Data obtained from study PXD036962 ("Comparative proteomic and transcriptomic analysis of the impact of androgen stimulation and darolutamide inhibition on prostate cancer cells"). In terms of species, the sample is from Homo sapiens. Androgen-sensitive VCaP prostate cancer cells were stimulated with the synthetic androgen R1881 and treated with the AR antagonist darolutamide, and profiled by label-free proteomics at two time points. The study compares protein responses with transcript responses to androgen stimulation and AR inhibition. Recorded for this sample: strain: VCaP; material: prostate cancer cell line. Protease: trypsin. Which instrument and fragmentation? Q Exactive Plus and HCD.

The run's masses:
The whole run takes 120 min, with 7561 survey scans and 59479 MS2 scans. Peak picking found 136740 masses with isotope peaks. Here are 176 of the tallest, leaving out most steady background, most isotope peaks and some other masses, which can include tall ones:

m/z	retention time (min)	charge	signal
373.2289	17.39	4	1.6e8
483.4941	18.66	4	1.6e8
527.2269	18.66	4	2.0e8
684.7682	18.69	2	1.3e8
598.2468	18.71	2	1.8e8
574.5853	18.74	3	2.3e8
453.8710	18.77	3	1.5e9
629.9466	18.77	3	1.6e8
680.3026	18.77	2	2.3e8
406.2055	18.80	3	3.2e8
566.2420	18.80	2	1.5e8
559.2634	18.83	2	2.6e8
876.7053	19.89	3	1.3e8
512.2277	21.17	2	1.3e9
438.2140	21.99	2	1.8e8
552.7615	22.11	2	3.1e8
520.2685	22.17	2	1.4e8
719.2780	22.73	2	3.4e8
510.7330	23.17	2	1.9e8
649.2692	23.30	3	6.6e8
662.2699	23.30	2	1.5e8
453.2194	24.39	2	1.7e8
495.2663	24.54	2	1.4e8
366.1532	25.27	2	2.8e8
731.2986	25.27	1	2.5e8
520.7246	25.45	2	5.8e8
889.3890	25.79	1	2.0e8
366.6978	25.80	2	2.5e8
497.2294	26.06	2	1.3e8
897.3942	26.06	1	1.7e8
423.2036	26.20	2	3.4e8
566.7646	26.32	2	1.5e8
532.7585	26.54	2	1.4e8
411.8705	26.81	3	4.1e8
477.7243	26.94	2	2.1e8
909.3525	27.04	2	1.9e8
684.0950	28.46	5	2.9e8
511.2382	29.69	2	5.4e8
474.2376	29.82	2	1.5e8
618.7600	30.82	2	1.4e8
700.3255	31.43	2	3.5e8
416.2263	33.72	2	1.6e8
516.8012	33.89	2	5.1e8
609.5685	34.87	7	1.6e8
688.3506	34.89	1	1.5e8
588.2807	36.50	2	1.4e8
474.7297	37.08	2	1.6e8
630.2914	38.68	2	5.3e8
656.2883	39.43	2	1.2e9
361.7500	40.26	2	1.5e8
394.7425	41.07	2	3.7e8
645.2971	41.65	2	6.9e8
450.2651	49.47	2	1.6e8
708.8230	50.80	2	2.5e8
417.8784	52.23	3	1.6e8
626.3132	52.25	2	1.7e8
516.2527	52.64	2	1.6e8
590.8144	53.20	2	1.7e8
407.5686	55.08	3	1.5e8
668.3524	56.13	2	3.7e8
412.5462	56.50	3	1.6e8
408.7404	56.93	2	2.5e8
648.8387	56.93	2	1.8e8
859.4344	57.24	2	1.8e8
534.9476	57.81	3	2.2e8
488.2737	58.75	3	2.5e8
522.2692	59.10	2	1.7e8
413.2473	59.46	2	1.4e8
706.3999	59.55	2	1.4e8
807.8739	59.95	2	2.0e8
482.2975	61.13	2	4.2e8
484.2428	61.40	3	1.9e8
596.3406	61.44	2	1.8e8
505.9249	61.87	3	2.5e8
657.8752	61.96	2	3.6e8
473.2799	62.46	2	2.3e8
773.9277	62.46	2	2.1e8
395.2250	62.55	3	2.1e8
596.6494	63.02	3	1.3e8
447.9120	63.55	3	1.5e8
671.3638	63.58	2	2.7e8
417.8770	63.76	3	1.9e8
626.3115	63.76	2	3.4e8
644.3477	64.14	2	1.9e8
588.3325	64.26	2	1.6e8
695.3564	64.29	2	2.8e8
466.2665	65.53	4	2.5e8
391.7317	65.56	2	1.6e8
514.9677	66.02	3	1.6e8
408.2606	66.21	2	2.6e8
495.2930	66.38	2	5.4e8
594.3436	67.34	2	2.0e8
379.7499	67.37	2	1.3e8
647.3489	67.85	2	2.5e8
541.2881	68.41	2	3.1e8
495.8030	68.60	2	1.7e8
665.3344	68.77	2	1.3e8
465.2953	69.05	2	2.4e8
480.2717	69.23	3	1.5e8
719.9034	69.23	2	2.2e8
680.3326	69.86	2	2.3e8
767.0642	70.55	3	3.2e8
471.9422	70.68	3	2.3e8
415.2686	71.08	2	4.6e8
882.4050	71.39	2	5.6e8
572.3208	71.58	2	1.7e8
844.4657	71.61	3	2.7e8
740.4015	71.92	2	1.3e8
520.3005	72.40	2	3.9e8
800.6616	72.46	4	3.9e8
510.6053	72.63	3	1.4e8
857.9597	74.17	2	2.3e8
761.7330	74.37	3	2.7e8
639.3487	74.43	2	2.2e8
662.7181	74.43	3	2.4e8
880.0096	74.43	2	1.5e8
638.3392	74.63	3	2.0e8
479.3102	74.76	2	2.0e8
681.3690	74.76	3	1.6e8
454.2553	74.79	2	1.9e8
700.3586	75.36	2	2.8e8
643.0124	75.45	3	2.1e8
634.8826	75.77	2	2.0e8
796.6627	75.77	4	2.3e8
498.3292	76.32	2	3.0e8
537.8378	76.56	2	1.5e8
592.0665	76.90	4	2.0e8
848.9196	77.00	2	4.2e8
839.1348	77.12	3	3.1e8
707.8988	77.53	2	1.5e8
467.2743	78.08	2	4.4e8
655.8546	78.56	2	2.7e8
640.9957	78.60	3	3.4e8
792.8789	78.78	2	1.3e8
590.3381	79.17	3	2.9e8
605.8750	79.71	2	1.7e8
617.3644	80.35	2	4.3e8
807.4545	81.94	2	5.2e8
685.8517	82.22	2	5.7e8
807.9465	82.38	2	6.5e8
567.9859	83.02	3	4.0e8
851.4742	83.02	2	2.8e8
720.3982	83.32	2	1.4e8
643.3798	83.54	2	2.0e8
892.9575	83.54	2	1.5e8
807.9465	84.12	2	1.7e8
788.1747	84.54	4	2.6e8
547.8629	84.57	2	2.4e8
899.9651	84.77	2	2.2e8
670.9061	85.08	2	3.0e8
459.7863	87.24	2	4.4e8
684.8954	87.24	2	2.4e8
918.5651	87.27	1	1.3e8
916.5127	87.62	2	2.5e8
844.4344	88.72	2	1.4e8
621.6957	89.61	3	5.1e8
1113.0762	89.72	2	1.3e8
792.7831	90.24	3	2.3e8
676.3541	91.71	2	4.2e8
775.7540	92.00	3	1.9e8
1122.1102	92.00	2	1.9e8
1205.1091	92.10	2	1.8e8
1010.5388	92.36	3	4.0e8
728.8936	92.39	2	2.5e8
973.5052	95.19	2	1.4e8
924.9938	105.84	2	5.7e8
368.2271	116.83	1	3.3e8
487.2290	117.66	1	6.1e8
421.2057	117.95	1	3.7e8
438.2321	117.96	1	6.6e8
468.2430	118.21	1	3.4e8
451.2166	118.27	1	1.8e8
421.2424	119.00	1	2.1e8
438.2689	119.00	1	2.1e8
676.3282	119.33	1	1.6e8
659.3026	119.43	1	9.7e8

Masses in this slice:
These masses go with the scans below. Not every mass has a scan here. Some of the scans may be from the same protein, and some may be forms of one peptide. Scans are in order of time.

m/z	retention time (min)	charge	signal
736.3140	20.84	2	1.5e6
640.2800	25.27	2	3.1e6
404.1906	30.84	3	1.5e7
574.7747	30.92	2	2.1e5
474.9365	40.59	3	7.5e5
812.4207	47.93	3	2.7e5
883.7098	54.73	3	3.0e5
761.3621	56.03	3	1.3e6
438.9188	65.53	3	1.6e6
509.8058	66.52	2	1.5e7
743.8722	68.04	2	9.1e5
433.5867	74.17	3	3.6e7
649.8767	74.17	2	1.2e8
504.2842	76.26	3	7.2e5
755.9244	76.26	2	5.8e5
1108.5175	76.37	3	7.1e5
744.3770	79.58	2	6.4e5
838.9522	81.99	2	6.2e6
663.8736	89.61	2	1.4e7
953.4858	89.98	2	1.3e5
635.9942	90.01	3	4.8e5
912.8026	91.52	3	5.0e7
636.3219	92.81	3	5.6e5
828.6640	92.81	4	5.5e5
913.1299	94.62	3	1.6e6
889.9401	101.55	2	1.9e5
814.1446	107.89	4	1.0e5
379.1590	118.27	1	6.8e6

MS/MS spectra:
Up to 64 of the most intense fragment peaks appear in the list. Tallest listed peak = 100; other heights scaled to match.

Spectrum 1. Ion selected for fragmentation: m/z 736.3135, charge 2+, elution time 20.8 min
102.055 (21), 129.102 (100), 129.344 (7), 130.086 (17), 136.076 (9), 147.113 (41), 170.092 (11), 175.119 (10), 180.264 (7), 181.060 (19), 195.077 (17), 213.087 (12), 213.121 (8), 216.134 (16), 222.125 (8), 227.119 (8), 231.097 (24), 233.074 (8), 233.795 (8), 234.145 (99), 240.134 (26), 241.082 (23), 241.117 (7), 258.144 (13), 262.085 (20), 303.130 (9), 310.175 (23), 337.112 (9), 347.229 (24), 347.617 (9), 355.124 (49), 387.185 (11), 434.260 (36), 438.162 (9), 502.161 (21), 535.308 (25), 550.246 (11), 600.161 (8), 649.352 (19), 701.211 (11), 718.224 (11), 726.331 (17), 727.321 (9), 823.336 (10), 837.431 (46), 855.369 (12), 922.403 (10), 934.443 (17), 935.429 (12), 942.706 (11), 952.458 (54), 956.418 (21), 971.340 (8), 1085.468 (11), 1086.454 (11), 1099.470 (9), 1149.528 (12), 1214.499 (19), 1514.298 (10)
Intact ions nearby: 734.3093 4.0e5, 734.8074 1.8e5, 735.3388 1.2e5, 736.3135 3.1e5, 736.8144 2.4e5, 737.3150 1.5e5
Assignments: y1 147.113 | y2 234.145 | y3 347.229 | y4 434.260 | y5 535.308 | y6 649.352 | y8 837.431 | y9 952.458 | y10²⁺ 550.246 | y1-H2O 129.102 | y1-NH3 130.086 | y2-H2O 216.134 | y9-H2O 934.443 | y9-NH3 935.429 | b2-H2O 241.082 | b3-H2O 355.124 | b4-H2O 502.161 | a1 102.055 | a2 231.097 | internal-NM(+15.99) 262.085 | internal-TSN 303.130
First choice: EENM(+15.99)DTSNTSISK
ID confidence: near certain
From: La-related protein 7 (LARP7, Q4G0J3)

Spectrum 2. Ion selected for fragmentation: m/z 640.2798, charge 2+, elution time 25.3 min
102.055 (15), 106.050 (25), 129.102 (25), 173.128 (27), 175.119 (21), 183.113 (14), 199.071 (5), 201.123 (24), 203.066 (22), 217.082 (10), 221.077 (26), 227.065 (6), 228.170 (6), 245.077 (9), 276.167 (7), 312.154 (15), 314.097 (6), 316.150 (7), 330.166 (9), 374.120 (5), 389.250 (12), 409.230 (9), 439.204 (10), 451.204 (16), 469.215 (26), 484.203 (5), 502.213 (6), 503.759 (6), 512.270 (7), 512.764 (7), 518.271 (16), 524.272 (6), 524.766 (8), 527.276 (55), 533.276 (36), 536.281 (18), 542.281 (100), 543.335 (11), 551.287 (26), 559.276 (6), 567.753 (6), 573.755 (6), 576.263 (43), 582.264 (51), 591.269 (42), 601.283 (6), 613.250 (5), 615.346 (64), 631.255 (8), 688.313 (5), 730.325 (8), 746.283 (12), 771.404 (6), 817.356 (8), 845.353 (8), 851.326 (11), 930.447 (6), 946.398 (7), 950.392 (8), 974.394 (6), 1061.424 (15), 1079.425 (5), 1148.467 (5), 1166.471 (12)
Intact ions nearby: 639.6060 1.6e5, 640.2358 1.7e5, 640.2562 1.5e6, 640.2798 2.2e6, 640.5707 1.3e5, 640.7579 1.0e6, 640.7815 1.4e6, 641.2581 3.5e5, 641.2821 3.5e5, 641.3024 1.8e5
Assignments: y1 106.050 | y2 221.077 | y7 851.326 | y8 950.392 | y9 1079.425 | y10 1166.471 | b2 201.123 | b3 330.166 | b8 930.447 | y2-H2O 203.066 | y9-H2O 1061.424 | y10-H2O 1148.467 | b2-H2O 183.113 | b3-H2O 312.154 | a2 173.128 | internal-SEV 316.150 | internal-DEE 374.120 | internal-KDEE 502.213 | imm. E 102.055
First choice: ISEVKDEEEDS
ID confidence: near certain
From: Endosome-associated-trafficking regulator 1 (ENTR1, Q96C92)

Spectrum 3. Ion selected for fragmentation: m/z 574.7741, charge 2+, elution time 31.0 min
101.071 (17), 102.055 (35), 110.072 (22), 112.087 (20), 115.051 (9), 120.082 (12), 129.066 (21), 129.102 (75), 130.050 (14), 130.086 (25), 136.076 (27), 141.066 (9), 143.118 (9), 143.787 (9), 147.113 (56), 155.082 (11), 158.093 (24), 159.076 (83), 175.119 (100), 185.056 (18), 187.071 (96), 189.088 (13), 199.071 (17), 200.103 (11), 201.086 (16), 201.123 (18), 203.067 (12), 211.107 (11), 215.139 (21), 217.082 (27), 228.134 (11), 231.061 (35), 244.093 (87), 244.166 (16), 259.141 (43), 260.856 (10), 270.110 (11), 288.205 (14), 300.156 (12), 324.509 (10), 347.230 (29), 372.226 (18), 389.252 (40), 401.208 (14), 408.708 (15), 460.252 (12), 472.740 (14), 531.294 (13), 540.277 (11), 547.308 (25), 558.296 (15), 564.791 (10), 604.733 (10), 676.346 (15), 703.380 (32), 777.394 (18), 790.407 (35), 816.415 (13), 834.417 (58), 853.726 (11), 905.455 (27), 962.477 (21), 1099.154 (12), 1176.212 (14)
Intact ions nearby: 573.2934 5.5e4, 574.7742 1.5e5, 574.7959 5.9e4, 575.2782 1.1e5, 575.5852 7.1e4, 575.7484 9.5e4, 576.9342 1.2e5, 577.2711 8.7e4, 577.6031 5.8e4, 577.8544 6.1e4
Assignments: y1 147.113 | y3 347.230 | y5 547.308 | y6 676.346 | y7 777.394 | y8 834.417 | y9 905.455 | y10 962.477 | b2 187.071 | b3 244.093 | y1-H2O 129.102 | y1-NH3 130.086 | y8-H2O 816.415 | y8-H2O²⁺ 408.708 | y10-H2O²⁺ 472.740 | a2 159.076 | internal-AGA 200.103 | imm. E 102.055
First choice: DAGAGTEAESLK
ID confidence: near certain
From: Glutamate-rich protein 5 (ERICH5, Q6P6B1)

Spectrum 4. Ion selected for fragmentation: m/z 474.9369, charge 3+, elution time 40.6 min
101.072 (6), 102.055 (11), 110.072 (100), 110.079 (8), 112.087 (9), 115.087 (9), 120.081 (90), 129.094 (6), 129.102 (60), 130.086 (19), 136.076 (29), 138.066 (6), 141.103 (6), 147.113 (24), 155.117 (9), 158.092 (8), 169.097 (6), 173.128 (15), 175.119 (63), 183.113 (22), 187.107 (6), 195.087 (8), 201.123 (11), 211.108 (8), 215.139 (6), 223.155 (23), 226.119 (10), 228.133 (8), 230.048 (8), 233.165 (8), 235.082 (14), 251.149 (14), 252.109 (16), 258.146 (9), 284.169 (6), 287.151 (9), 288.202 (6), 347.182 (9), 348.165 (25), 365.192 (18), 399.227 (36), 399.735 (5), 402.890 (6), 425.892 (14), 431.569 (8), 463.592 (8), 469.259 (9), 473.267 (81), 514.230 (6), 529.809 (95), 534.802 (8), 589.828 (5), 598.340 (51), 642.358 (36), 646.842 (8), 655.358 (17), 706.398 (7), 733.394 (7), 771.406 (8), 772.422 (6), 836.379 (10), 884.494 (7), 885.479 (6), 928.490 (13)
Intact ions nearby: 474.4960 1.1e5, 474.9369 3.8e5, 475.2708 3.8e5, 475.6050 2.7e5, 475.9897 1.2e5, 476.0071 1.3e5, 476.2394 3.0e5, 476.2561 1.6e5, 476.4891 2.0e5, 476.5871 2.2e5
Assignments: y1 175.119 | y5 642.358 | y6²⁺ 399.735 | y7²⁺ 473.267 | y8²⁺ 529.809 | y9²⁺ 598.340 | y9³⁺ 399.227 | y10²⁺ 655.358 | b2 228.133 | b3 365.192 | y1-NH3 158.092 | y7-NH3 928.490 | y9-NH3²⁺ 589.828 | y10-NH3²⁺ 646.842 | b2-NH3 211.108 | b3-H2O 347.182 | b3-NH3 348.165 | precursor-NH3³⁺ 469.259 | internal-HI-CO 223.155 | internal-PQ 226.119 | internal-HI 251.149 | internal-NH 252.109 | imm. Q 101.072 | imm. E 102.055 | imm. H 110.072 | imm. R-NH3 112.087 | imm. F 120.081
First choice: LNHIFRPQIER
ID confidence: near certain
From: Biorientation of chromosomes in cell division protein 1 (BOD1, Q96IK1)

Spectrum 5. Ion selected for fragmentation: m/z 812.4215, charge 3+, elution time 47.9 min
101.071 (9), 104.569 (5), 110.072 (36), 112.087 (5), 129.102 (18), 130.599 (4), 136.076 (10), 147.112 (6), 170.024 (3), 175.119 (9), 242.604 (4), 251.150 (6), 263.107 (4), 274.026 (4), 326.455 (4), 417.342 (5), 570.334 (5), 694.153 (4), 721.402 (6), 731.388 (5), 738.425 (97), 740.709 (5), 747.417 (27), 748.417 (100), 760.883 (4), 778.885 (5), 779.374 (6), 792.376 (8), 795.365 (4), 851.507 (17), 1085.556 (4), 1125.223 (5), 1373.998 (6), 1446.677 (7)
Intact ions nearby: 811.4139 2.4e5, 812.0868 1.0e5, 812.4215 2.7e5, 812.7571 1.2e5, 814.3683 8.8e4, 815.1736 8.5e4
Assignments: y1 175.119 | y6 570.334 | y8 738.425 | y9 851.507 | b14 1446.677 | b15²⁺ 792.376 | y8-NH3 721.402 | internal-HL 251.150 | imm. Q 101.071 | imm. H 110.072 | imm. R-NH3 112.087
First choice: KSPTM(+15.99)EQAVQTASAHLPAPAAVGR isolated at M+1
ID confidence: toss-up
From: Protein LSM14 homolog A (LSM14A, Q8ND56), if the peptide is right

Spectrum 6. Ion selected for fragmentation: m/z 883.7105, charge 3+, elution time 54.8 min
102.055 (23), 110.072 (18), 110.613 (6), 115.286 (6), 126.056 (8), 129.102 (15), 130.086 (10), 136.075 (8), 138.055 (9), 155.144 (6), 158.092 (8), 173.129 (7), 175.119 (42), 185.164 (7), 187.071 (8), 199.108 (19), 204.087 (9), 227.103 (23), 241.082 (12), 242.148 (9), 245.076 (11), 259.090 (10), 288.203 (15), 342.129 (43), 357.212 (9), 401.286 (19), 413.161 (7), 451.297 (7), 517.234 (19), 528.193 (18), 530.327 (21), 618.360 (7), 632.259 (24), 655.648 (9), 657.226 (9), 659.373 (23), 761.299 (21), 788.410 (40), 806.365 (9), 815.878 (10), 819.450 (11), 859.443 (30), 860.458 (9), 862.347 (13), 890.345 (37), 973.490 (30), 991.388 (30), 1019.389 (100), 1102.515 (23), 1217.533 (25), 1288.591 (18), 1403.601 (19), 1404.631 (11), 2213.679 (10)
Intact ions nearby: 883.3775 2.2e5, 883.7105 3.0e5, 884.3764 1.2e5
Assignments: y1 175.119 | y2 288.203 | y3 401.286 | y4 530.327 | y5 659.373 | y6 788.410 | y7 859.443 | y8 973.490 | y11 1288.591 | y12 1403.601 | b5 517.234 | b6 632.259 | b7 761.299 | b8 890.345 | b9 1019.389 | y1-NH3 158.092 | y14-H2O²⁺ 806.365 | a8 862.347 | a9 991.388 | internal-DA 187.071 | internal-EP-CO 199.108 | internal-EP 227.103 | internal-EE-H2O 241.082 | internal-DE 245.076 | internal-EE 259.090 | internal-PED 342.129 | internal-PEDA 413.161 | internal-PEDAD 528.193 | imm. E 102.055
First choice: SRTGDDEEEPEDADENAEEELLR isolated at M+1
ID confidence: near certain
From: Putative GTP-binding protein 6 (GTPBP6, O43824)

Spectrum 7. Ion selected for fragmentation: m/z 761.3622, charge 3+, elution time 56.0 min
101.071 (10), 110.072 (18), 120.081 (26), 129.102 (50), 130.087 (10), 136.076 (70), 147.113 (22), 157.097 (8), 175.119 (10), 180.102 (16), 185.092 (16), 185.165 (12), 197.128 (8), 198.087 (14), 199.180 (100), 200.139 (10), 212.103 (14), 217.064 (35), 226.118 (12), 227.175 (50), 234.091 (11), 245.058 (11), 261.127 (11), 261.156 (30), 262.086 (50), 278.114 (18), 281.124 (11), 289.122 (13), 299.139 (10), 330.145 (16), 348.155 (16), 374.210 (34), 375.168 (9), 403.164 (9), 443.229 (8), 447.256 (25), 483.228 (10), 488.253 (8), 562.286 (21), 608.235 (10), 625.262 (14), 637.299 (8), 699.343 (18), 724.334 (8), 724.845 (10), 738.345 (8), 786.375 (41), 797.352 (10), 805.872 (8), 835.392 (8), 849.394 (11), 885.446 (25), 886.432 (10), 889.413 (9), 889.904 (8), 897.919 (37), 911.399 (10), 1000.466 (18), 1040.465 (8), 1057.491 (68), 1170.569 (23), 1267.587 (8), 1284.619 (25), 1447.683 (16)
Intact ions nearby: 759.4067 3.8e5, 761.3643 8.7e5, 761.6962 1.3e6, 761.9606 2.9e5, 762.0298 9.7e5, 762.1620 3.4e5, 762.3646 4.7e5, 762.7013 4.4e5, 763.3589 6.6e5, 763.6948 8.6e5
Assignments: y1 147.113 | y2 261.156 | y4 447.256 | y5 562.286 | y6 699.343 | y7 786.375 | y8 885.446 | y8²⁺ 443.229 | y9 1000.466 | y10 1057.491 | y11 1170.569 | y12 1284.619 | y13 1447.683 | y14²⁺ 805.872 | y15²⁺ 849.394 | y16²⁺ 897.919 | b2 227.175 | b3 374.210 | b4 488.253 | y1-H2O 129.102 | y1-NH3 130.087 | y10-NH3 1040.465 | y12-NH3 1267.587 | y16-NH3²⁺ 889.413 | a2 199.180 | internal-PS-CO 157.097 | internal-PS 185.092 | internal-NP 212.103 | internal-M(+15.99)N-CO 234.091 | internal-IM(+15.99) 261.127 | internal-M(+15.99)N 262.086 | internal-YN 278.114 | internal-PSY-H2O 330.145 | internal-PSY 348.155 | internal-IM(+15.99)N 375.168 | internal-PSYYN 625.262 | internal-PSYYNL 738.345 | imm. H 110.072 | imm. Y 136.076
First choice: LIM(+15.99)NPSYYNLGDVSHDSVNK
ID confidence: near certain
From: Activating signal cointegrator 1 complex subunit 3 (ASCC3, Q8N3C0)

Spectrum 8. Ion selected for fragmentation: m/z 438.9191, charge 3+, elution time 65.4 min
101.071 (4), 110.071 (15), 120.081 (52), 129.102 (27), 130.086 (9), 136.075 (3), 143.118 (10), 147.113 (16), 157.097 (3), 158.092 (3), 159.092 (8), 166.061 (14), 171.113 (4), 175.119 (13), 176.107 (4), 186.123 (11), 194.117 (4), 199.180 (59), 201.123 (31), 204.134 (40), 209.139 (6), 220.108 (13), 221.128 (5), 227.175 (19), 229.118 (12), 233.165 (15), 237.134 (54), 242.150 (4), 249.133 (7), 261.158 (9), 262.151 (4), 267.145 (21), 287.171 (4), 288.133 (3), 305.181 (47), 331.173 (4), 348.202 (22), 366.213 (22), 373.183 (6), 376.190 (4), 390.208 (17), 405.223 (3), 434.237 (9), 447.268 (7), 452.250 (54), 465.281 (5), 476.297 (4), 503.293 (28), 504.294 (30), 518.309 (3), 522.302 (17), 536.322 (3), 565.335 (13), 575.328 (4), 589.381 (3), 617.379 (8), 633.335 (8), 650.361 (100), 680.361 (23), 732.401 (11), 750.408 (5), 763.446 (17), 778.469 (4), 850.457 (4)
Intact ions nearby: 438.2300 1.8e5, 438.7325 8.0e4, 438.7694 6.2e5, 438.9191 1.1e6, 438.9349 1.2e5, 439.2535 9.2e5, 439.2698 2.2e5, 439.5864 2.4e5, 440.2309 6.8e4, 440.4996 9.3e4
Assignments: no assignments
First choice: unidentified

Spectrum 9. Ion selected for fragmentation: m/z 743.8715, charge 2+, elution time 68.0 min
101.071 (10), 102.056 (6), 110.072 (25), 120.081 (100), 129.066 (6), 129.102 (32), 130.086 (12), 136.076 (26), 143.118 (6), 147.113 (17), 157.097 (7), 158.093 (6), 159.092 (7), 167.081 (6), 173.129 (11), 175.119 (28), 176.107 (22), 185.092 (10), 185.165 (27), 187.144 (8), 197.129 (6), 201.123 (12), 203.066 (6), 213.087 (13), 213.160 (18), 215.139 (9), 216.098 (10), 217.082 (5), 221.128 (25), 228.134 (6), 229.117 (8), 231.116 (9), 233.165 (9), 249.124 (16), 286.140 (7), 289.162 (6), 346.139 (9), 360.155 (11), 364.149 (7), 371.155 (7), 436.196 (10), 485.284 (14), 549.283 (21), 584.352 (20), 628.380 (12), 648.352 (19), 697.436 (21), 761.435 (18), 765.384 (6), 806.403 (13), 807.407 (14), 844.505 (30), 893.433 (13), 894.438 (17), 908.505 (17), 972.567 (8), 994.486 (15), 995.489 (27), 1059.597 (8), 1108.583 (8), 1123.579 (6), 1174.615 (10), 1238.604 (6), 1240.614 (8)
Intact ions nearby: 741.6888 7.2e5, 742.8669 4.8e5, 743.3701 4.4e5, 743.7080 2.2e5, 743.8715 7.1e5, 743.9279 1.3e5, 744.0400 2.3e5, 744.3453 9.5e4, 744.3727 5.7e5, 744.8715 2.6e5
Assignments: y1 175.119 | y2 289.162 | y3 436.196 | y4 549.283 | y5 648.352 | y6 761.435 | y7 908.505 | y9 1123.579 | y10 1238.604 | b2 249.124 | b3 364.149 | y1-NH3 158.093 | y4-CH4SO 485.284 | y5-CH4SO 584.352 | y6-CH4SO 697.436 | y7-CH4SO 844.505 | y8-CH4SO 972.567 | y9-CH4SO 1059.597 | y10-CH4SO 1174.615 | b2-H2O 231.116 | b3-H2O 346.139 | a2 221.128 | imm. Q 101.071 | imm. F 120.081
First choice: FTDSQFLVLM(+15.99)NR
ID confidence: near certain
From: Adenosine 3'-phospho 5'-phosphosulfate transporter 1 (SLC35B2, Q8TB61)

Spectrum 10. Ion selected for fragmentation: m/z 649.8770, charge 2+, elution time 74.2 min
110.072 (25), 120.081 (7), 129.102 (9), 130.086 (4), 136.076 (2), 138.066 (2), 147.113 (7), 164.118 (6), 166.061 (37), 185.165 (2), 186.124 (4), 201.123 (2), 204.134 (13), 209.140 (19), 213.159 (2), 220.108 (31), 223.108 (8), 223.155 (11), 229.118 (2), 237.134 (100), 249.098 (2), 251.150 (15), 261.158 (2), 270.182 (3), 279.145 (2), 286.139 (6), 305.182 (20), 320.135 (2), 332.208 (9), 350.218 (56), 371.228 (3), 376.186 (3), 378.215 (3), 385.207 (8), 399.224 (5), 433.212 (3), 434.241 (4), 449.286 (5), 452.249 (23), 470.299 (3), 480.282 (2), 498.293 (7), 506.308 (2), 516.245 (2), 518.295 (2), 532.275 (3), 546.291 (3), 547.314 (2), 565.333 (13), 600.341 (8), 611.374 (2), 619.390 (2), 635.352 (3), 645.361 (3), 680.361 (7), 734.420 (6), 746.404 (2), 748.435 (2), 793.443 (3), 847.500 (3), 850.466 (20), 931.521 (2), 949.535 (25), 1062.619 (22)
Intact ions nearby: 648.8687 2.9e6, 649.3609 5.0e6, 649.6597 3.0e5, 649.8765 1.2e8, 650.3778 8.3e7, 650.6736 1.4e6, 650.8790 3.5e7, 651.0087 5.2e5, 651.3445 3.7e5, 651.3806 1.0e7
Assignments: y1 147.113 | y2 204.134 | y3 305.182 | y4 452.249 | y5 565.333 | y6 680.361 | y7 793.443 | y8 850.466 | y9 949.535 | y10 1062.619 | y11²⁺ 600.341 | b2 237.134 | b3 350.218 | b4 449.286 | b5 506.308 | b6 619.390 | b7 734.420 | b8 847.500 | y1-H2O 129.102 | y1-NH3 130.086 | y2-H2O 186.124 | y4-H2O 434.241 | y9-H2O 931.521 | b3-H2O 332.208 | a2 209.140 | internal-LV-CO 185.165 | internal-ID-CO 201.123 | internal-LV 213.159 | internal-HL-CO 223.155 | internal-ID 229.118 | internal-HL 251.150 | internal-IF 261.158 | internal-LVG 270.182 | internal-GID 286.139 | internal-DIF 376.186 | internal-VGID 385.207 | internal-GIDI 399.224 | imm. H 110.072 | imm. F 120.081
First choice: VHLVGIDIFTGK
ID confidence: near certain
From: Eukaryotic translation initiation factor 5A-1 (EIF5A, P63241) (or a close relative)

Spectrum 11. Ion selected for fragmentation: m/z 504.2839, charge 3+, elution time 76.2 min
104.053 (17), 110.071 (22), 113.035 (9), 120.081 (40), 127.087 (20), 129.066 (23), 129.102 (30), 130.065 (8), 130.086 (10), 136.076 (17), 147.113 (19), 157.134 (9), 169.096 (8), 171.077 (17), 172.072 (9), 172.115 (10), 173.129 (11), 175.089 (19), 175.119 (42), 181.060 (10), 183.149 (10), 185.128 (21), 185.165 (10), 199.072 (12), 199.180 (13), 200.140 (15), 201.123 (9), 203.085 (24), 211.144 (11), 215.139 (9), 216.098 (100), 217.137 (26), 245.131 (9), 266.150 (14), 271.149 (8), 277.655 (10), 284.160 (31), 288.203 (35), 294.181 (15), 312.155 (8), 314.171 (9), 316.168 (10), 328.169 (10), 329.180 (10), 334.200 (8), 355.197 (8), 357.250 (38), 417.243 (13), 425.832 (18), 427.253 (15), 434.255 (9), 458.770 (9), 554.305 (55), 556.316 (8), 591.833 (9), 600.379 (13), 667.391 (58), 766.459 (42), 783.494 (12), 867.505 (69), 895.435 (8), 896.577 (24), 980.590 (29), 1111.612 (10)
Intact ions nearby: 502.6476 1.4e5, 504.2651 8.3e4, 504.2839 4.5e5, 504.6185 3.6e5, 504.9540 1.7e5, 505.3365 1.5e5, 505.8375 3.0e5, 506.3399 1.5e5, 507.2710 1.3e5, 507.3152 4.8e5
Assignments: y1 175.119 | y2 288.203 | y3 417.243 | y4 554.305 | y4²⁺ 277.655 | y5 667.391 | y5²⁺ 334.200 | y6 766.459 | y7 867.505 | y7²⁺ 434.255 | y8 980.590 | y9 1111.612 | y9²⁺ 556.316 | y10²⁺ 591.833 | b2 216.098 | b3 329.180 | b2-NH3 199.072 | b3-NH3 312.155 | internal-IA-CO 157.134 | internal-TV-CO 173.129 | internal-AM-CO 175.089 | internal-IA 185.128 | internal-TV 201.123 | internal-AM 203.085 | internal-LT 215.139 | internal-ML-CO 217.137 | internal-ML 245.131 | internal-IAM 316.168 | imm. M 104.053 | imm. H 110.071
First choice: TNIAMLTVLHEIR
ID confidence: near certain
From: Activating signal cointegrator 1 complex subunit 3 (ASCC3, Q8N3C0)

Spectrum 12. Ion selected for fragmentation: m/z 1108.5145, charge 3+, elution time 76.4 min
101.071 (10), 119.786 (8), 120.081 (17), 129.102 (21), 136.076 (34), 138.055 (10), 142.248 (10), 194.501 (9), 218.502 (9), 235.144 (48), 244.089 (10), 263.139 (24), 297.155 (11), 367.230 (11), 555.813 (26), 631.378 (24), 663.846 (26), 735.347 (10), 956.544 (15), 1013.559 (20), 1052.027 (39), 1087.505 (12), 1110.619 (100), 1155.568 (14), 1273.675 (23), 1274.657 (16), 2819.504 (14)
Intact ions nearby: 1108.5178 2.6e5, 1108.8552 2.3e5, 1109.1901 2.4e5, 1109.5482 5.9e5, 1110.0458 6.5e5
Assignments: y6 631.378 | y9 956.544 | y10 1013.559 | y11 1110.619 | y11²⁺ 555.813 | y12 1273.675 | b2 263.139 | y1-H2O 129.102 | a2 235.144 | imm. Q 101.071 | imm. F 120.081 | imm. Y 136.076
First choice: YVGFDSWDKYQM(+15.99)GDQNVYPGPIDNSGLLK isolated at M+1
ID confidence: long shot
Close rivals: YVGFDSWDKYQM(+15.99)GDQN(+0.98)VYPGPIDNSGLLK, long shot
The extra dalton could be deamidation or an isotope peak.
From: Ubiquitin carboxyl-terminal hydrolase 15 (USP15, Q9Y4E8), if the peptide is right

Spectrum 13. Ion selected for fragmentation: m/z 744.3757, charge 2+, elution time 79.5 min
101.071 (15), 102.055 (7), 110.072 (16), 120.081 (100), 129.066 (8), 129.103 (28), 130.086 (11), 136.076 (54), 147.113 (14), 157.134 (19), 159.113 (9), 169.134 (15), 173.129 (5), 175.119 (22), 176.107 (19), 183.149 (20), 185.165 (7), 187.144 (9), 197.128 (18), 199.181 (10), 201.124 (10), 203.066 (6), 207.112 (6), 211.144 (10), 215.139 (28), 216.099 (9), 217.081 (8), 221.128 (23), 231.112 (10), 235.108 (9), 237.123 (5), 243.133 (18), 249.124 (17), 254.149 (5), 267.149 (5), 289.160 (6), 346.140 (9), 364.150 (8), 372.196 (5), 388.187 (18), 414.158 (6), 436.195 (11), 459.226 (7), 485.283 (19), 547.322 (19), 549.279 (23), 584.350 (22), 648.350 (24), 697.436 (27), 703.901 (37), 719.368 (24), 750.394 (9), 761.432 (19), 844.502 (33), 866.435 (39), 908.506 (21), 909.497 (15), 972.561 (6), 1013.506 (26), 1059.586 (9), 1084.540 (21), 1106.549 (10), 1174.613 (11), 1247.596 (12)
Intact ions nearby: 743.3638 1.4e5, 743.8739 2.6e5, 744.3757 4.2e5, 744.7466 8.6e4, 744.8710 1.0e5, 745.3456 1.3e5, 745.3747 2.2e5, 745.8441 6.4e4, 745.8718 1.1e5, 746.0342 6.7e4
Assignments: y1 175.119 | y2 289.160 | y3 436.195 | y4 549.279 | y5 648.350 | y6 761.432 | y7 908.506 | b2 249.124 | b3 364.150 | y3-CH4SO 372.196 | y4-CH4SO 485.283 | y5-CH4SO 584.350 | y6-CH4SO 697.436 | y7-CH4SO 844.502 | y8-CH4SO 972.561 | y9-NH3 1106.549 | y10-CH4SO 1174.613 | b2-H2O 231.112 | b3-H2O 346.140 | a2 221.128 | imm. Q 101.071 | imm. F 120.081
First choice: FTDSQFLVLM(+15.99)NR isolated at M+1
ID confidence: near certain
From: Adenosine 3'-phospho 5'-phosphosulfate transporter 1 (SLC35B2, Q8TB61)

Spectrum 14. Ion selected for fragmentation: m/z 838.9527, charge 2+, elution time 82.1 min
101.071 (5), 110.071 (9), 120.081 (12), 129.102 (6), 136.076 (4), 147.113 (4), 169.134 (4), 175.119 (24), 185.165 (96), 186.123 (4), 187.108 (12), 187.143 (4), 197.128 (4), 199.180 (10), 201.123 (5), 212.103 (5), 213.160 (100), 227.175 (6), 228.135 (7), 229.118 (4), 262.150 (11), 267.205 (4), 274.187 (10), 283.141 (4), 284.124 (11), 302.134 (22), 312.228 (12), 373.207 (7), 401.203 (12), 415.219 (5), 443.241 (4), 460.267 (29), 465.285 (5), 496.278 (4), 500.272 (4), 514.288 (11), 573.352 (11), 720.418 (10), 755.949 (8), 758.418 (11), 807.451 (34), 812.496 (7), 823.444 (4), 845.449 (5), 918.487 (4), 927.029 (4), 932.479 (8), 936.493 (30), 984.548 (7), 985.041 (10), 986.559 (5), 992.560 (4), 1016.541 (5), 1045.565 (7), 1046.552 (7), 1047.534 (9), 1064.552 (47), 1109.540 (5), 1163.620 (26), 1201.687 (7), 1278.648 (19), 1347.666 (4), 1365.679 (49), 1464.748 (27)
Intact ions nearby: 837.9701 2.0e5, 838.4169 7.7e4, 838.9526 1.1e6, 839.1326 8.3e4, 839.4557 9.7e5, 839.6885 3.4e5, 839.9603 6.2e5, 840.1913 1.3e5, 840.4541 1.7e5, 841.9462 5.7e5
Assignments: y1 175.119 | y2 274.187 | y3 460.267 | y4 573.352 | y5 720.418 | y6 807.451 | y7 936.493 | y8 1064.552 | y9 1163.620 | y10 1278.648 | y11 1365.679 | y12 1464.748 | b2 213.160 | b3 312.228 | b5 514.288 | y3-NH3 443.241 | y7-H2O 918.487 | y8-NH3 1047.534 | y11-H2O 1347.666 | b5-H2O 496.278 | a2 185.165 | internal-VS 187.108 | internal-VQ 228.135 | internal-VSD-H2O 284.124 | internal-VSD 302.134 | internal-VSDV 401.203 | internal-IVSD 415.219 | imm. Q 101.071 | imm. F 120.081
First choice: VIVSDVQESFIWVR
ID confidence: near certain
From: Splicing factor 3B subunit 3 (SF3B3, Q15393)

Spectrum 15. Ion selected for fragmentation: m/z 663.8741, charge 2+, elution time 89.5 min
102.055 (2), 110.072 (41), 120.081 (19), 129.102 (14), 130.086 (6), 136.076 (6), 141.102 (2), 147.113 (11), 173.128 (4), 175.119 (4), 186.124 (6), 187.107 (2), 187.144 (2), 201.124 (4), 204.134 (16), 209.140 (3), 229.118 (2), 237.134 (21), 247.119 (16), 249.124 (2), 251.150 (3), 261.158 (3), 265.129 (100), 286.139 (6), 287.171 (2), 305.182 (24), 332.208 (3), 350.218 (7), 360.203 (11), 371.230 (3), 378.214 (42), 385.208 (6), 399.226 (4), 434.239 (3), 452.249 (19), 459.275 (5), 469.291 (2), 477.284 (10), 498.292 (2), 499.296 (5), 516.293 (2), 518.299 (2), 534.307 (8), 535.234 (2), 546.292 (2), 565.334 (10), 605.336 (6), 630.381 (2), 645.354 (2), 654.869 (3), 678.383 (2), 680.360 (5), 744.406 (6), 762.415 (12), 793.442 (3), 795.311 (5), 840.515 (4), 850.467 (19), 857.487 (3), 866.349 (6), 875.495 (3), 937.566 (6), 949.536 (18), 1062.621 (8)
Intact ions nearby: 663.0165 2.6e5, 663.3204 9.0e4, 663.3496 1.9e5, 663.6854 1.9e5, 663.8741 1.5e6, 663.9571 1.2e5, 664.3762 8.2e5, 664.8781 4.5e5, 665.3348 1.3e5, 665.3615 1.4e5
Relative to scan 10, this peptide measures about 27.99 Da heavier. The peaks in common include scan 10's y3, y4, y5, y6, y7, y8, y9 and y10. Shifted by that mass: that scan's b2 to 265.129, b3 to 378.214, b4 to 477.284, b5 to 534.307, b7 to 762.415.
Assignments: y1 147.113 | y2 204.134 | y3 305.182 | y4 452.249 | y5 565.334 | y6 680.360 | y7 793.442 | y8 850.467 | y9 949.536 | y10 1062.621 | b2 265.129 | b3 378.214 | b4 477.284 | b5 534.307 | b7 762.415 | b8 875.495 | y1-H2O 129.102 | y1-NH3 130.086 | y2-H2O 186.124 | y2-NH3 187.107 | y3-H2O 287.171 | y4-H2O 434.239 | b2-H2O 247.119 | b3-H2O 360.203 | b4-H2O 459.275 | b5-H2O 516.293 | b7-H2O 744.406 | b8-H2O 857.487 | a2 237.134 | a3 350.218 | precursor-H2O²⁺ 654.869 | internal-ID-CO 201.124 | internal-ID 229.118 | internal-FT 249.124 | internal-HL 251.150 | internal-IF 261.158 | internal-GID 286.139 | internal-VGID 385.208 | internal-GIDI 399.226 | imm. H 110.072 | imm. F 120.081
First choice: (+27.99)-VHLVGIDIFTGK
ID confidence: very likely
From: Eukaryotic translation initiation factor 5A-1 (EIF5A, P63241) (or a close relative)

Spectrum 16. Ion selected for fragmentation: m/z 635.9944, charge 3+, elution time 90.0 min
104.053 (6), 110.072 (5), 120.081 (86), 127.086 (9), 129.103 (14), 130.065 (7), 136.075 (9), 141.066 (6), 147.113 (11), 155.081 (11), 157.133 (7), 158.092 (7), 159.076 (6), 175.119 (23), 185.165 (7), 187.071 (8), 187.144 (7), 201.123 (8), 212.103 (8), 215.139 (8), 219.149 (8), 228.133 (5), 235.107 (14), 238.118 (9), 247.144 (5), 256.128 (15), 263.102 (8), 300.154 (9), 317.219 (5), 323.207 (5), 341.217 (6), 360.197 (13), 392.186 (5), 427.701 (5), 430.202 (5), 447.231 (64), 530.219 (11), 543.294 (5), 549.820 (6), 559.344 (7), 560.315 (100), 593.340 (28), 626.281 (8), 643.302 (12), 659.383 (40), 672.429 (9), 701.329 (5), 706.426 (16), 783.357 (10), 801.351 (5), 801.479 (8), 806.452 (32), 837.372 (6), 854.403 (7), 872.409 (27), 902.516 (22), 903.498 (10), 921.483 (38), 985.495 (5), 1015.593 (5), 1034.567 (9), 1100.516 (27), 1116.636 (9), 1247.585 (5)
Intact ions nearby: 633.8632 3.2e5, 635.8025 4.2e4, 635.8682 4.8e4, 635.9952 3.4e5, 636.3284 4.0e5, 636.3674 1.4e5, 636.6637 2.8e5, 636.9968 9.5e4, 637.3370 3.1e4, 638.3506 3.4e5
Assignments: y1 175.119 | y3 360.197 | y4 447.231 | y5 560.315 | y6 659.383 | y7 806.452 | y8 921.483 | y9 1034.567 | b5 530.219 | b6 643.302 | b9 872.409 | b10 985.495 | b11 1100.516 | b12 1247.585 | y1-NH3 158.092 | y4-NH3 430.202 | y5-NH3 543.294 | b6-NH3 626.281 | b8-H2O 783.357 | b8-H2O²⁺ 392.186 | b9-H2O 854.403 | b9-H2O²⁺ 427.701 | internal-GT-H2O 141.066 | internal-GT 159.076 | internal-LS 201.123 | internal-FV-CO 219.149 | internal-GIG 228.133 | internal-DF-CO 235.107 | internal-FV 247.144 | internal-DF 263.102 | internal-AID 300.154 | imm. F 120.081
First choice: KDDNGIGTAIDFVLSNAR
ID confidence: near certain
From: Mitochondrial dynamics protein MIEF1 (MIEF1, Q9NQG6)

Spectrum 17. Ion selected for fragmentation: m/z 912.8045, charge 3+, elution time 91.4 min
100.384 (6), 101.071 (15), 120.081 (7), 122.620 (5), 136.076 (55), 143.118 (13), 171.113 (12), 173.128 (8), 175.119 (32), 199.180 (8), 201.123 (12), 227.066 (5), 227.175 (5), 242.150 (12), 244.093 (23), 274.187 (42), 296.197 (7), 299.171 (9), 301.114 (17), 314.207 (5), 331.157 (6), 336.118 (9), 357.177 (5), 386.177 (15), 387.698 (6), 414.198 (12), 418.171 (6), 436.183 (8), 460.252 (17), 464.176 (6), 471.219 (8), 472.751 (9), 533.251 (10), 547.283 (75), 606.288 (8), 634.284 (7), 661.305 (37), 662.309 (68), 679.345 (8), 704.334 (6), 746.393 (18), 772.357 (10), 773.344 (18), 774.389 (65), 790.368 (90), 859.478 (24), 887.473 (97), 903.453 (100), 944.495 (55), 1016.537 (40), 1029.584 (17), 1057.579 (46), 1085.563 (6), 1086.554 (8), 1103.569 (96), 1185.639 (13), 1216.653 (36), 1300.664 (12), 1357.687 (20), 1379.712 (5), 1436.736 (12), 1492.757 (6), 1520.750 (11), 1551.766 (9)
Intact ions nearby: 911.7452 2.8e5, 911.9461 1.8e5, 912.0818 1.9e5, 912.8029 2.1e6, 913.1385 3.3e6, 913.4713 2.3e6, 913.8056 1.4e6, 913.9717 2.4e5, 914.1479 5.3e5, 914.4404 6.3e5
Assignments: y1 175.119 | y2 274.187 | y4 460.252 | y5 547.283 | y6 662.309 | y7 790.368 | y8 903.453 | y9 1016.537 | y10 1103.569 | y11 1216.653 | y12 1379.712 | y13 1436.736 | y14 1551.766 | b3 386.177 | b4 533.251 | b5 661.305 | b5²⁺ 331.157 | b6 774.389 | b6²⁺ 387.698 | b7 887.473 | b8 944.495 | b8²⁺ 472.751 | b9 1057.579 | b10 1185.639 | b11 1300.664 | b12 1357.687 | b12²⁺ 679.345 | b13 1520.750 | y7-H2O 772.357 | y7-NH3 773.344 | y10-H2O 1085.563 | a6 746.393 | a7 859.478 | a9 1029.584 | a13 1492.757 | internal-IG-CO 143.118 | internal-IG 171.113 | internal-LS-CO 173.128 | internal-LI-CO 199.180 | internal-LS 201.123 | internal-LI 227.175 | internal-QL 242.150 | internal-QD 244.093 | internal-LSL-H2O 296.197 | internal-GIQ 299.171 | internal-QDG 301.114 | internal-LSL 314.207 | internal-DGY 336.118 | internal-IQD 357.177 | internal-GIQD 414.198 | internal-QDGY 464.176 | imm. Q 101.071 | imm. F 120.081 | imm. Y 136.076
First choice: RNDFQLIGIQDGYLSLLQDSGEVR
ID confidence: near certain
From: Eukaryotic translation initiation factor 5A-1 (EIF5A, P63241)

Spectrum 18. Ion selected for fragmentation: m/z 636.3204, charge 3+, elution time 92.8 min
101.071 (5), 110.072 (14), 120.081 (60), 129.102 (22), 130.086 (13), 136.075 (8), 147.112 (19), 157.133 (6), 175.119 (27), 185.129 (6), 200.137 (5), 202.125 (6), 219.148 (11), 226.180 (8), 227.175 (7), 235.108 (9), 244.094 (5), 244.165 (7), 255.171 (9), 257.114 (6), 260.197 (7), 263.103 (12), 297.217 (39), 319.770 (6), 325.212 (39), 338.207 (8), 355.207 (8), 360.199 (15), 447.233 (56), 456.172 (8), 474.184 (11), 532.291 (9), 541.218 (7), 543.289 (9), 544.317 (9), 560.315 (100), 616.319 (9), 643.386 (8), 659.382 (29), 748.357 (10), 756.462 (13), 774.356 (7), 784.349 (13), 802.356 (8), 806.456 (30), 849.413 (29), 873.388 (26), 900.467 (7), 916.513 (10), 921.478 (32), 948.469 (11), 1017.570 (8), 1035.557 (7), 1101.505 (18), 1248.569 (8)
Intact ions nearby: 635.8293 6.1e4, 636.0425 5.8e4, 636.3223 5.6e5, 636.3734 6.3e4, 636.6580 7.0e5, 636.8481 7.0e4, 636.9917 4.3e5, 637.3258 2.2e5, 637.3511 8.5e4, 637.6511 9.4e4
Compared with scan 16, the neutral mass is about 0.98 Da heavier. Recurring here: scan 16's y1, y3, y4, y5, y6, y7 and y8. Shifted by that mass: that scan's b9 to 873.388, b11 to 1101.505, b12 to 1248.569.
Assignments: y1 175.119 | y3 360.199 | y4 447.233 | y5 560.315 | y6 659.382 | y7 806.456 | y8 921.478 | b4 474.184 | b8 802.356 | b9 873.388 | b11 1101.505 | b12 1248.569 | y5-NH3 543.289 | b4-H2O 456.172 | b8-H2O 784.349 | internal-AI-CO 157.133 | internal-AI 185.129 | internal-DF-CO 235.108 | internal-DF 263.103 | imm. F 120.081
First choice: KDDN(+0.98)GIGTAIDFVLSNAR
ID confidence: very likely
From: Mitochondrial dynamics protein MIEF1 (MIEF1, Q9NQG6)

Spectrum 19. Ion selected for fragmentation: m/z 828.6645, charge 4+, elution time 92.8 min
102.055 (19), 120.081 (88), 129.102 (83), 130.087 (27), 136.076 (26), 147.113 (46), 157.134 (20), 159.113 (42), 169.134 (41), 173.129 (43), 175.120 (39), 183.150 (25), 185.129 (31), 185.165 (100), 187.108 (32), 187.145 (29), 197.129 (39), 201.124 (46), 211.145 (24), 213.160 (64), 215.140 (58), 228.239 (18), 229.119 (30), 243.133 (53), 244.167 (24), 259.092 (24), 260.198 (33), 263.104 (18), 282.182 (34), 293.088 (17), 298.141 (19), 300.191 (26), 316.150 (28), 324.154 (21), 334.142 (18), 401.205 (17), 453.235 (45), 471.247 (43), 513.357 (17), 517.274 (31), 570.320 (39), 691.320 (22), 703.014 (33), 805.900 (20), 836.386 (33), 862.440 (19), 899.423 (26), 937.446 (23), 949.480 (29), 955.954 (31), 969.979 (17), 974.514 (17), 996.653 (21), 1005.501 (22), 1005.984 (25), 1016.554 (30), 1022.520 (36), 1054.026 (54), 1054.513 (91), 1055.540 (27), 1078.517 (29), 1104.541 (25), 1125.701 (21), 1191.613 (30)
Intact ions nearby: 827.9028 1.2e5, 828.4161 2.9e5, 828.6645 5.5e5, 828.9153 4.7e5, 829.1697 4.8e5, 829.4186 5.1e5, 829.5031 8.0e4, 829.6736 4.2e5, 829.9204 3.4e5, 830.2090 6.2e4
Assignments: y1 147.113 | y6 517.274 | y13²⁺ 691.320 | y17²⁺ 899.423 | y18²⁺ 955.954 | y19²⁺ 1005.501 | y20²⁺ 1054.026 | y20³⁺ 703.014 | y21²⁺ 1104.541 | b2 213.160 | b3 300.191 | y1-H2O 129.102 | y1-NH3 130.087 | y2-NH3 201.124 | b3-H2O 282.182 | a2 185.165 | internal-SVE-H2O 298.141 | internal-SVE 316.150 | internal-FDA 334.142 | internal-DALT 401.205 | imm. E 102.055 | imm. F 120.081
First choice: VLSVEEFDALTPVIESSLHQVESM(+15.99)HGAGNAK isolated at M+1
ID confidence: very likely
From: tRNA (guanosine(18)-2'-O)-methyltransferase TARBP1 (TARBP1, Q13395)

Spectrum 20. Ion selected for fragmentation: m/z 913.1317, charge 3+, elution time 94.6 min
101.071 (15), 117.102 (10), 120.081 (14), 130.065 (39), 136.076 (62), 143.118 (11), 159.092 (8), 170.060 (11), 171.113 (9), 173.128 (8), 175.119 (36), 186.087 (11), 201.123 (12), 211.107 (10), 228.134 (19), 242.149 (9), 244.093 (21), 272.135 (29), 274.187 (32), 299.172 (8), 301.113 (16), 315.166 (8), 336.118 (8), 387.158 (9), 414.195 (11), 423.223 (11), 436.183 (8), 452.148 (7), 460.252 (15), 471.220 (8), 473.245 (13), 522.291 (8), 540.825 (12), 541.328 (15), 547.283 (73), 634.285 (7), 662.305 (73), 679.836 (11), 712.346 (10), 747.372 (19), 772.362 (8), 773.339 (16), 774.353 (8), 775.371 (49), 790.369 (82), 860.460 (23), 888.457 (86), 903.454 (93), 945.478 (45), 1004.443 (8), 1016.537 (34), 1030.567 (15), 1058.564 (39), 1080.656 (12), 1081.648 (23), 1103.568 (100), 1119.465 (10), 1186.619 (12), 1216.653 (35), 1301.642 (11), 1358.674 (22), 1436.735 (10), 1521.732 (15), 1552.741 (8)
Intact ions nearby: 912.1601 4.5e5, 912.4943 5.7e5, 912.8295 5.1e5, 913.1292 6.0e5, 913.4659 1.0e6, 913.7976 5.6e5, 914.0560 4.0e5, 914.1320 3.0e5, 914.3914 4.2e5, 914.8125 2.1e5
Relative to scan 17, this peptide measures about 0.98 Da heavier. Shared peaks include that scan's y5, y6, y7, y8, y9, y10, y11 and y13. Moved by the same mass, divided by the ion's charge: that scan's b3 to 387.158, b6 to 775.371, b7 to 888.457, b8 to 945.478, b8²⁺ to 473.245.
Assignments: y1 175.119 | y2 274.187 | y4 460.252 | y5 547.283 | y6 662.305 | y7 790.369 | y8 903.454 | y9 1016.537 | y10 1103.568 | y11 1216.653 | y13 1436.735 | b2 272.135 | b3 387.158 | b6 775.371 | b7 888.457 | b8 945.478 | b8²⁺ 473.245 | b9 1058.564 | b10 1186.619 | b11 1301.642 | b12 1358.674 | b12²⁺ 679.836 | b13 1521.732 | y7-H2O 772.362 | y7-NH3 773.339 | a7 860.460 | a9 1030.567 | internal-IG-CO 143.118 | internal-IG 171.113 | internal-LS-CO 173.128 | internal-LS 201.123 | internal-QL 242.149 | internal-QD 244.093 | internal-GIQ 299.172 | internal-QDG 301.113 | internal-DGY 336.118 | internal-GIQD 414.195 | imm. Q 101.071 | imm. F 120.081 | imm. Y 136.076
First choice: RN(+0.98)DFQLIGIQDGYLSLLQDSGEVR
ID confidence: very likely
From: Eukaryotic translation initiation factor 5A-1 (EIF5A, P63241)

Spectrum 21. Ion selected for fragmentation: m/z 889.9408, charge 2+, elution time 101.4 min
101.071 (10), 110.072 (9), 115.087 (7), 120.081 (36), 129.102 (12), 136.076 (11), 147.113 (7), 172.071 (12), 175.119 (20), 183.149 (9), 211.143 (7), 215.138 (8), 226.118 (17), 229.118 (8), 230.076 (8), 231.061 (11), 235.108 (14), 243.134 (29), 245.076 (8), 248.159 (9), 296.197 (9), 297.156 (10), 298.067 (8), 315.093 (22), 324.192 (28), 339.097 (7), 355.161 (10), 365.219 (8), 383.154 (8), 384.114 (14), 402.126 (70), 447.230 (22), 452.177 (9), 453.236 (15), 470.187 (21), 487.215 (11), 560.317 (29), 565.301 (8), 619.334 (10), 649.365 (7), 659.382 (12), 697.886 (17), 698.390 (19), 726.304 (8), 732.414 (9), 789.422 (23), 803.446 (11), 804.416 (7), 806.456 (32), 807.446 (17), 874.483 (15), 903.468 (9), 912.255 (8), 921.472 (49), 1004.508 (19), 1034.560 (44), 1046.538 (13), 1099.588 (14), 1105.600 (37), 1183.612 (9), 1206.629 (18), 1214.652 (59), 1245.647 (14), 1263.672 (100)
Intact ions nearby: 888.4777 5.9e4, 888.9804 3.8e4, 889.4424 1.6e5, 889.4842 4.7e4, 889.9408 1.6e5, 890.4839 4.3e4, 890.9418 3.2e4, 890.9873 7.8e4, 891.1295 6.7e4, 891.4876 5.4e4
Assignments: y1 175.119 | y4 447.230 | y5 560.317 | y6 659.382 | y7 806.456 | y8 921.472 | y9 1034.560 | y10 1105.600 | y11 1206.629 | y12 1263.672 | b2 231.061 | b4 402.126 | y7-NH3 789.422 | y8-H2O 903.468 | y12-H2O 1245.647 | b4-H2O 384.114 | b8-H2O 726.304 | internal-NG 172.071 | internal-ID 229.118 | internal-DN 230.076 | imm. F 120.081
First choice: DDNGIGTAIDFVLSNAR isolated at M+1
ID confidence: near certain
From: Mitochondrial dynamics protein MIEF1 (MIEF1, Q9NQG6)

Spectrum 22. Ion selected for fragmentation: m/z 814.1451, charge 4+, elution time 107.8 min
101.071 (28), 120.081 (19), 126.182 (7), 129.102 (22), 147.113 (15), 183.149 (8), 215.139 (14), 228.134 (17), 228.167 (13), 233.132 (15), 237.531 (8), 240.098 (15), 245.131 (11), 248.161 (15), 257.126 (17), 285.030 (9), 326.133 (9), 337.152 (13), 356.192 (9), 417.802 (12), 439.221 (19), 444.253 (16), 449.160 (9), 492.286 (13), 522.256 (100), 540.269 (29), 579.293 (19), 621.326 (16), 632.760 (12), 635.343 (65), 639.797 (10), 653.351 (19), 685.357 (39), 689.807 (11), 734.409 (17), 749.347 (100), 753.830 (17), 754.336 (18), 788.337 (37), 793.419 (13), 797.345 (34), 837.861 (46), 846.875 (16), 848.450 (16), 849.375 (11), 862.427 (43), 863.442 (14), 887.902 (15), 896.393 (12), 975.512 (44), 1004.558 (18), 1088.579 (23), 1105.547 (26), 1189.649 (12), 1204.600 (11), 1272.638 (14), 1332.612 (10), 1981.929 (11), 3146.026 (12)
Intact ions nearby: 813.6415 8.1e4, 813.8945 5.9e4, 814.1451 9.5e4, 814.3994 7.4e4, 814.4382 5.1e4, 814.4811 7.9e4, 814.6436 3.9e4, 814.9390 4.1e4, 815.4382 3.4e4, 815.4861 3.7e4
Assignments: y1 147.113 | y2 248.161 | y4 492.286 | y5 621.326 | y6 734.409 | y7 848.450 | y9 1105.547 | y10 1204.600 | b7 849.375 | b10²⁺ 632.760 | b12²⁺ 753.830 | b13²⁺ 797.345 | b14²⁺ 846.875 | b15²⁺ 896.393 | y1-H2O 129.102 | b13-H2O²⁺ 788.337 | b14-H2O²⁺ 837.861 | b15-NH3²⁺ 887.902 | a2 233.132 | internal-VQQ 356.192 | imm. Q 101.071 | b12²⁺ M+1 754.336
First choice: M(+15.99)IKEESDYHDLESVVQQVEQNLELMTK isolated at M+2
ID confidence: very likely
From: Endosome-associated-trafficking regulator 1 (ENTR1, Q96C92)

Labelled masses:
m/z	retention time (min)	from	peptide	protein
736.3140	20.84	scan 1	EENM(+15.99)DTSNTSISK	LARP7
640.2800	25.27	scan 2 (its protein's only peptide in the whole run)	ISEVKDEEEDS	ENTR1 (rests on one peptide)
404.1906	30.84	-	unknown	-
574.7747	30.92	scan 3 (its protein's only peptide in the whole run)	DAGAGTEAESLK	ERICH5 (rests on one peptide)
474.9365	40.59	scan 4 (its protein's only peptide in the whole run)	LNHIFRPQIER	BOD1 (rests on one peptide)
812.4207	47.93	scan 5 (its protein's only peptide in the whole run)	KSPTM(+15.99)EQAVQTASAHLPAPAAVGR isolated at M+1 (uncertain)	LSM14A, if the peptide is right (rests on one peptide)
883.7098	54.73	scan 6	SRTGDDEEEPEDADENAEEELLR isolated at M+1	GTPBP6
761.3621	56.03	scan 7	LIM(+15.99)NPSYYNLGDVSHDSVNK	ASCC3
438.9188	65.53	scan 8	unknown	-
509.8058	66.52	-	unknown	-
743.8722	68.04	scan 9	FTDSQFLVLM(+15.99)NR	SLC35B2
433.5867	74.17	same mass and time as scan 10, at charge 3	VHLVGIDIFTGK	EIF5A (or a close relative)
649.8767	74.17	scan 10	VHLVGIDIFTGK	EIF5A (or a close relative)
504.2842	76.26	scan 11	TNIAMLTVLHEIR	ASCC3
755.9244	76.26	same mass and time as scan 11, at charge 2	TNIAMLTVLHEIR	ASCC3
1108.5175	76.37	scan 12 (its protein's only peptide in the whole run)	YVGFDSWDKYQM(+15.99)GDQNVYPGPIDNSGLLK isolated at M+1 (only a guess)	USP15, if the peptide is right (rests on one peptide)
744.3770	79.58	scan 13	FTDSQFLVLM(+15.99)NR isolated at M+1	SLC35B2
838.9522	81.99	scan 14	VIVSDVQESFIWVR	SF3B3
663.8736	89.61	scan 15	(+27.99)-VHLVGIDIFTGK	EIF5A (or a close relative)
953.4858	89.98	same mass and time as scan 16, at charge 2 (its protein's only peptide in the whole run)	KDDNGIGTAIDFVLSNAR	MIEF1 (rests on one peptide)
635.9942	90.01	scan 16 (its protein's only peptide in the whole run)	KDDNGIGTAIDFVLSNAR	MIEF1 (rests on one peptide)
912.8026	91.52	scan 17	RNDFQLIGIQDGYLSLLQDSGEVR	EIF5A
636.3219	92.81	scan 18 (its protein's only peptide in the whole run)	KDDN(+0.98)GIGTAIDFVLSNAR	MIEF1 (rests on one peptide)
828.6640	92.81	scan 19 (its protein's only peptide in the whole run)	VLSVEEFDALTPVIESSLHQVESM(+15.99)HGAGNAK isolated at M+1	TARBP1 (rests on one peptide)
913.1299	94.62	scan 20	RN(+0.98)DFQLIGIQDGYLSLLQDSGEVR	EIF5A
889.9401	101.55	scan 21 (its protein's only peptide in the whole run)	DDNGIGTAIDFVLSNAR isolated at M+1	MIEF1 (rests on one peptide)
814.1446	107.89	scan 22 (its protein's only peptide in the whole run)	M(+15.99)IKEESDYHDLESVVQQVEQNLELMTK isolated at M+2	ENTR1 (rests on one peptide)
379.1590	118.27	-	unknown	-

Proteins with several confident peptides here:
- Scans 2 and 22: 2 peptides of Endosome-associated-trafficking regulator 1 (ENTR1, Q96C92). These scans cover residues 310-336 and 425-435 of its 435 residues.
- Scans 7 and 11: 2 peptides of Activating signal cointegrator 1 complex subunit 3 (ASCC3, Q8N3C0). These scans cover residues 506-518 and 1763-1782 of its 2202 residues.
- Scans 10, 15, 17 and 20: 2 peptides of Eukaryotic translation initiation factor 5A-1 (EIF5A, P63241). These scans cover residues 56-67 and 86-109 of its 154 residues. 1 of the peptides could also come from a close relative.
- Scans 16, 18 and 21: 2 peptides of Mitochondrial dynamics protein MIEF1 (MIEF1, Q9NQG6). These scans cover residues 11-28 of its 463 residues.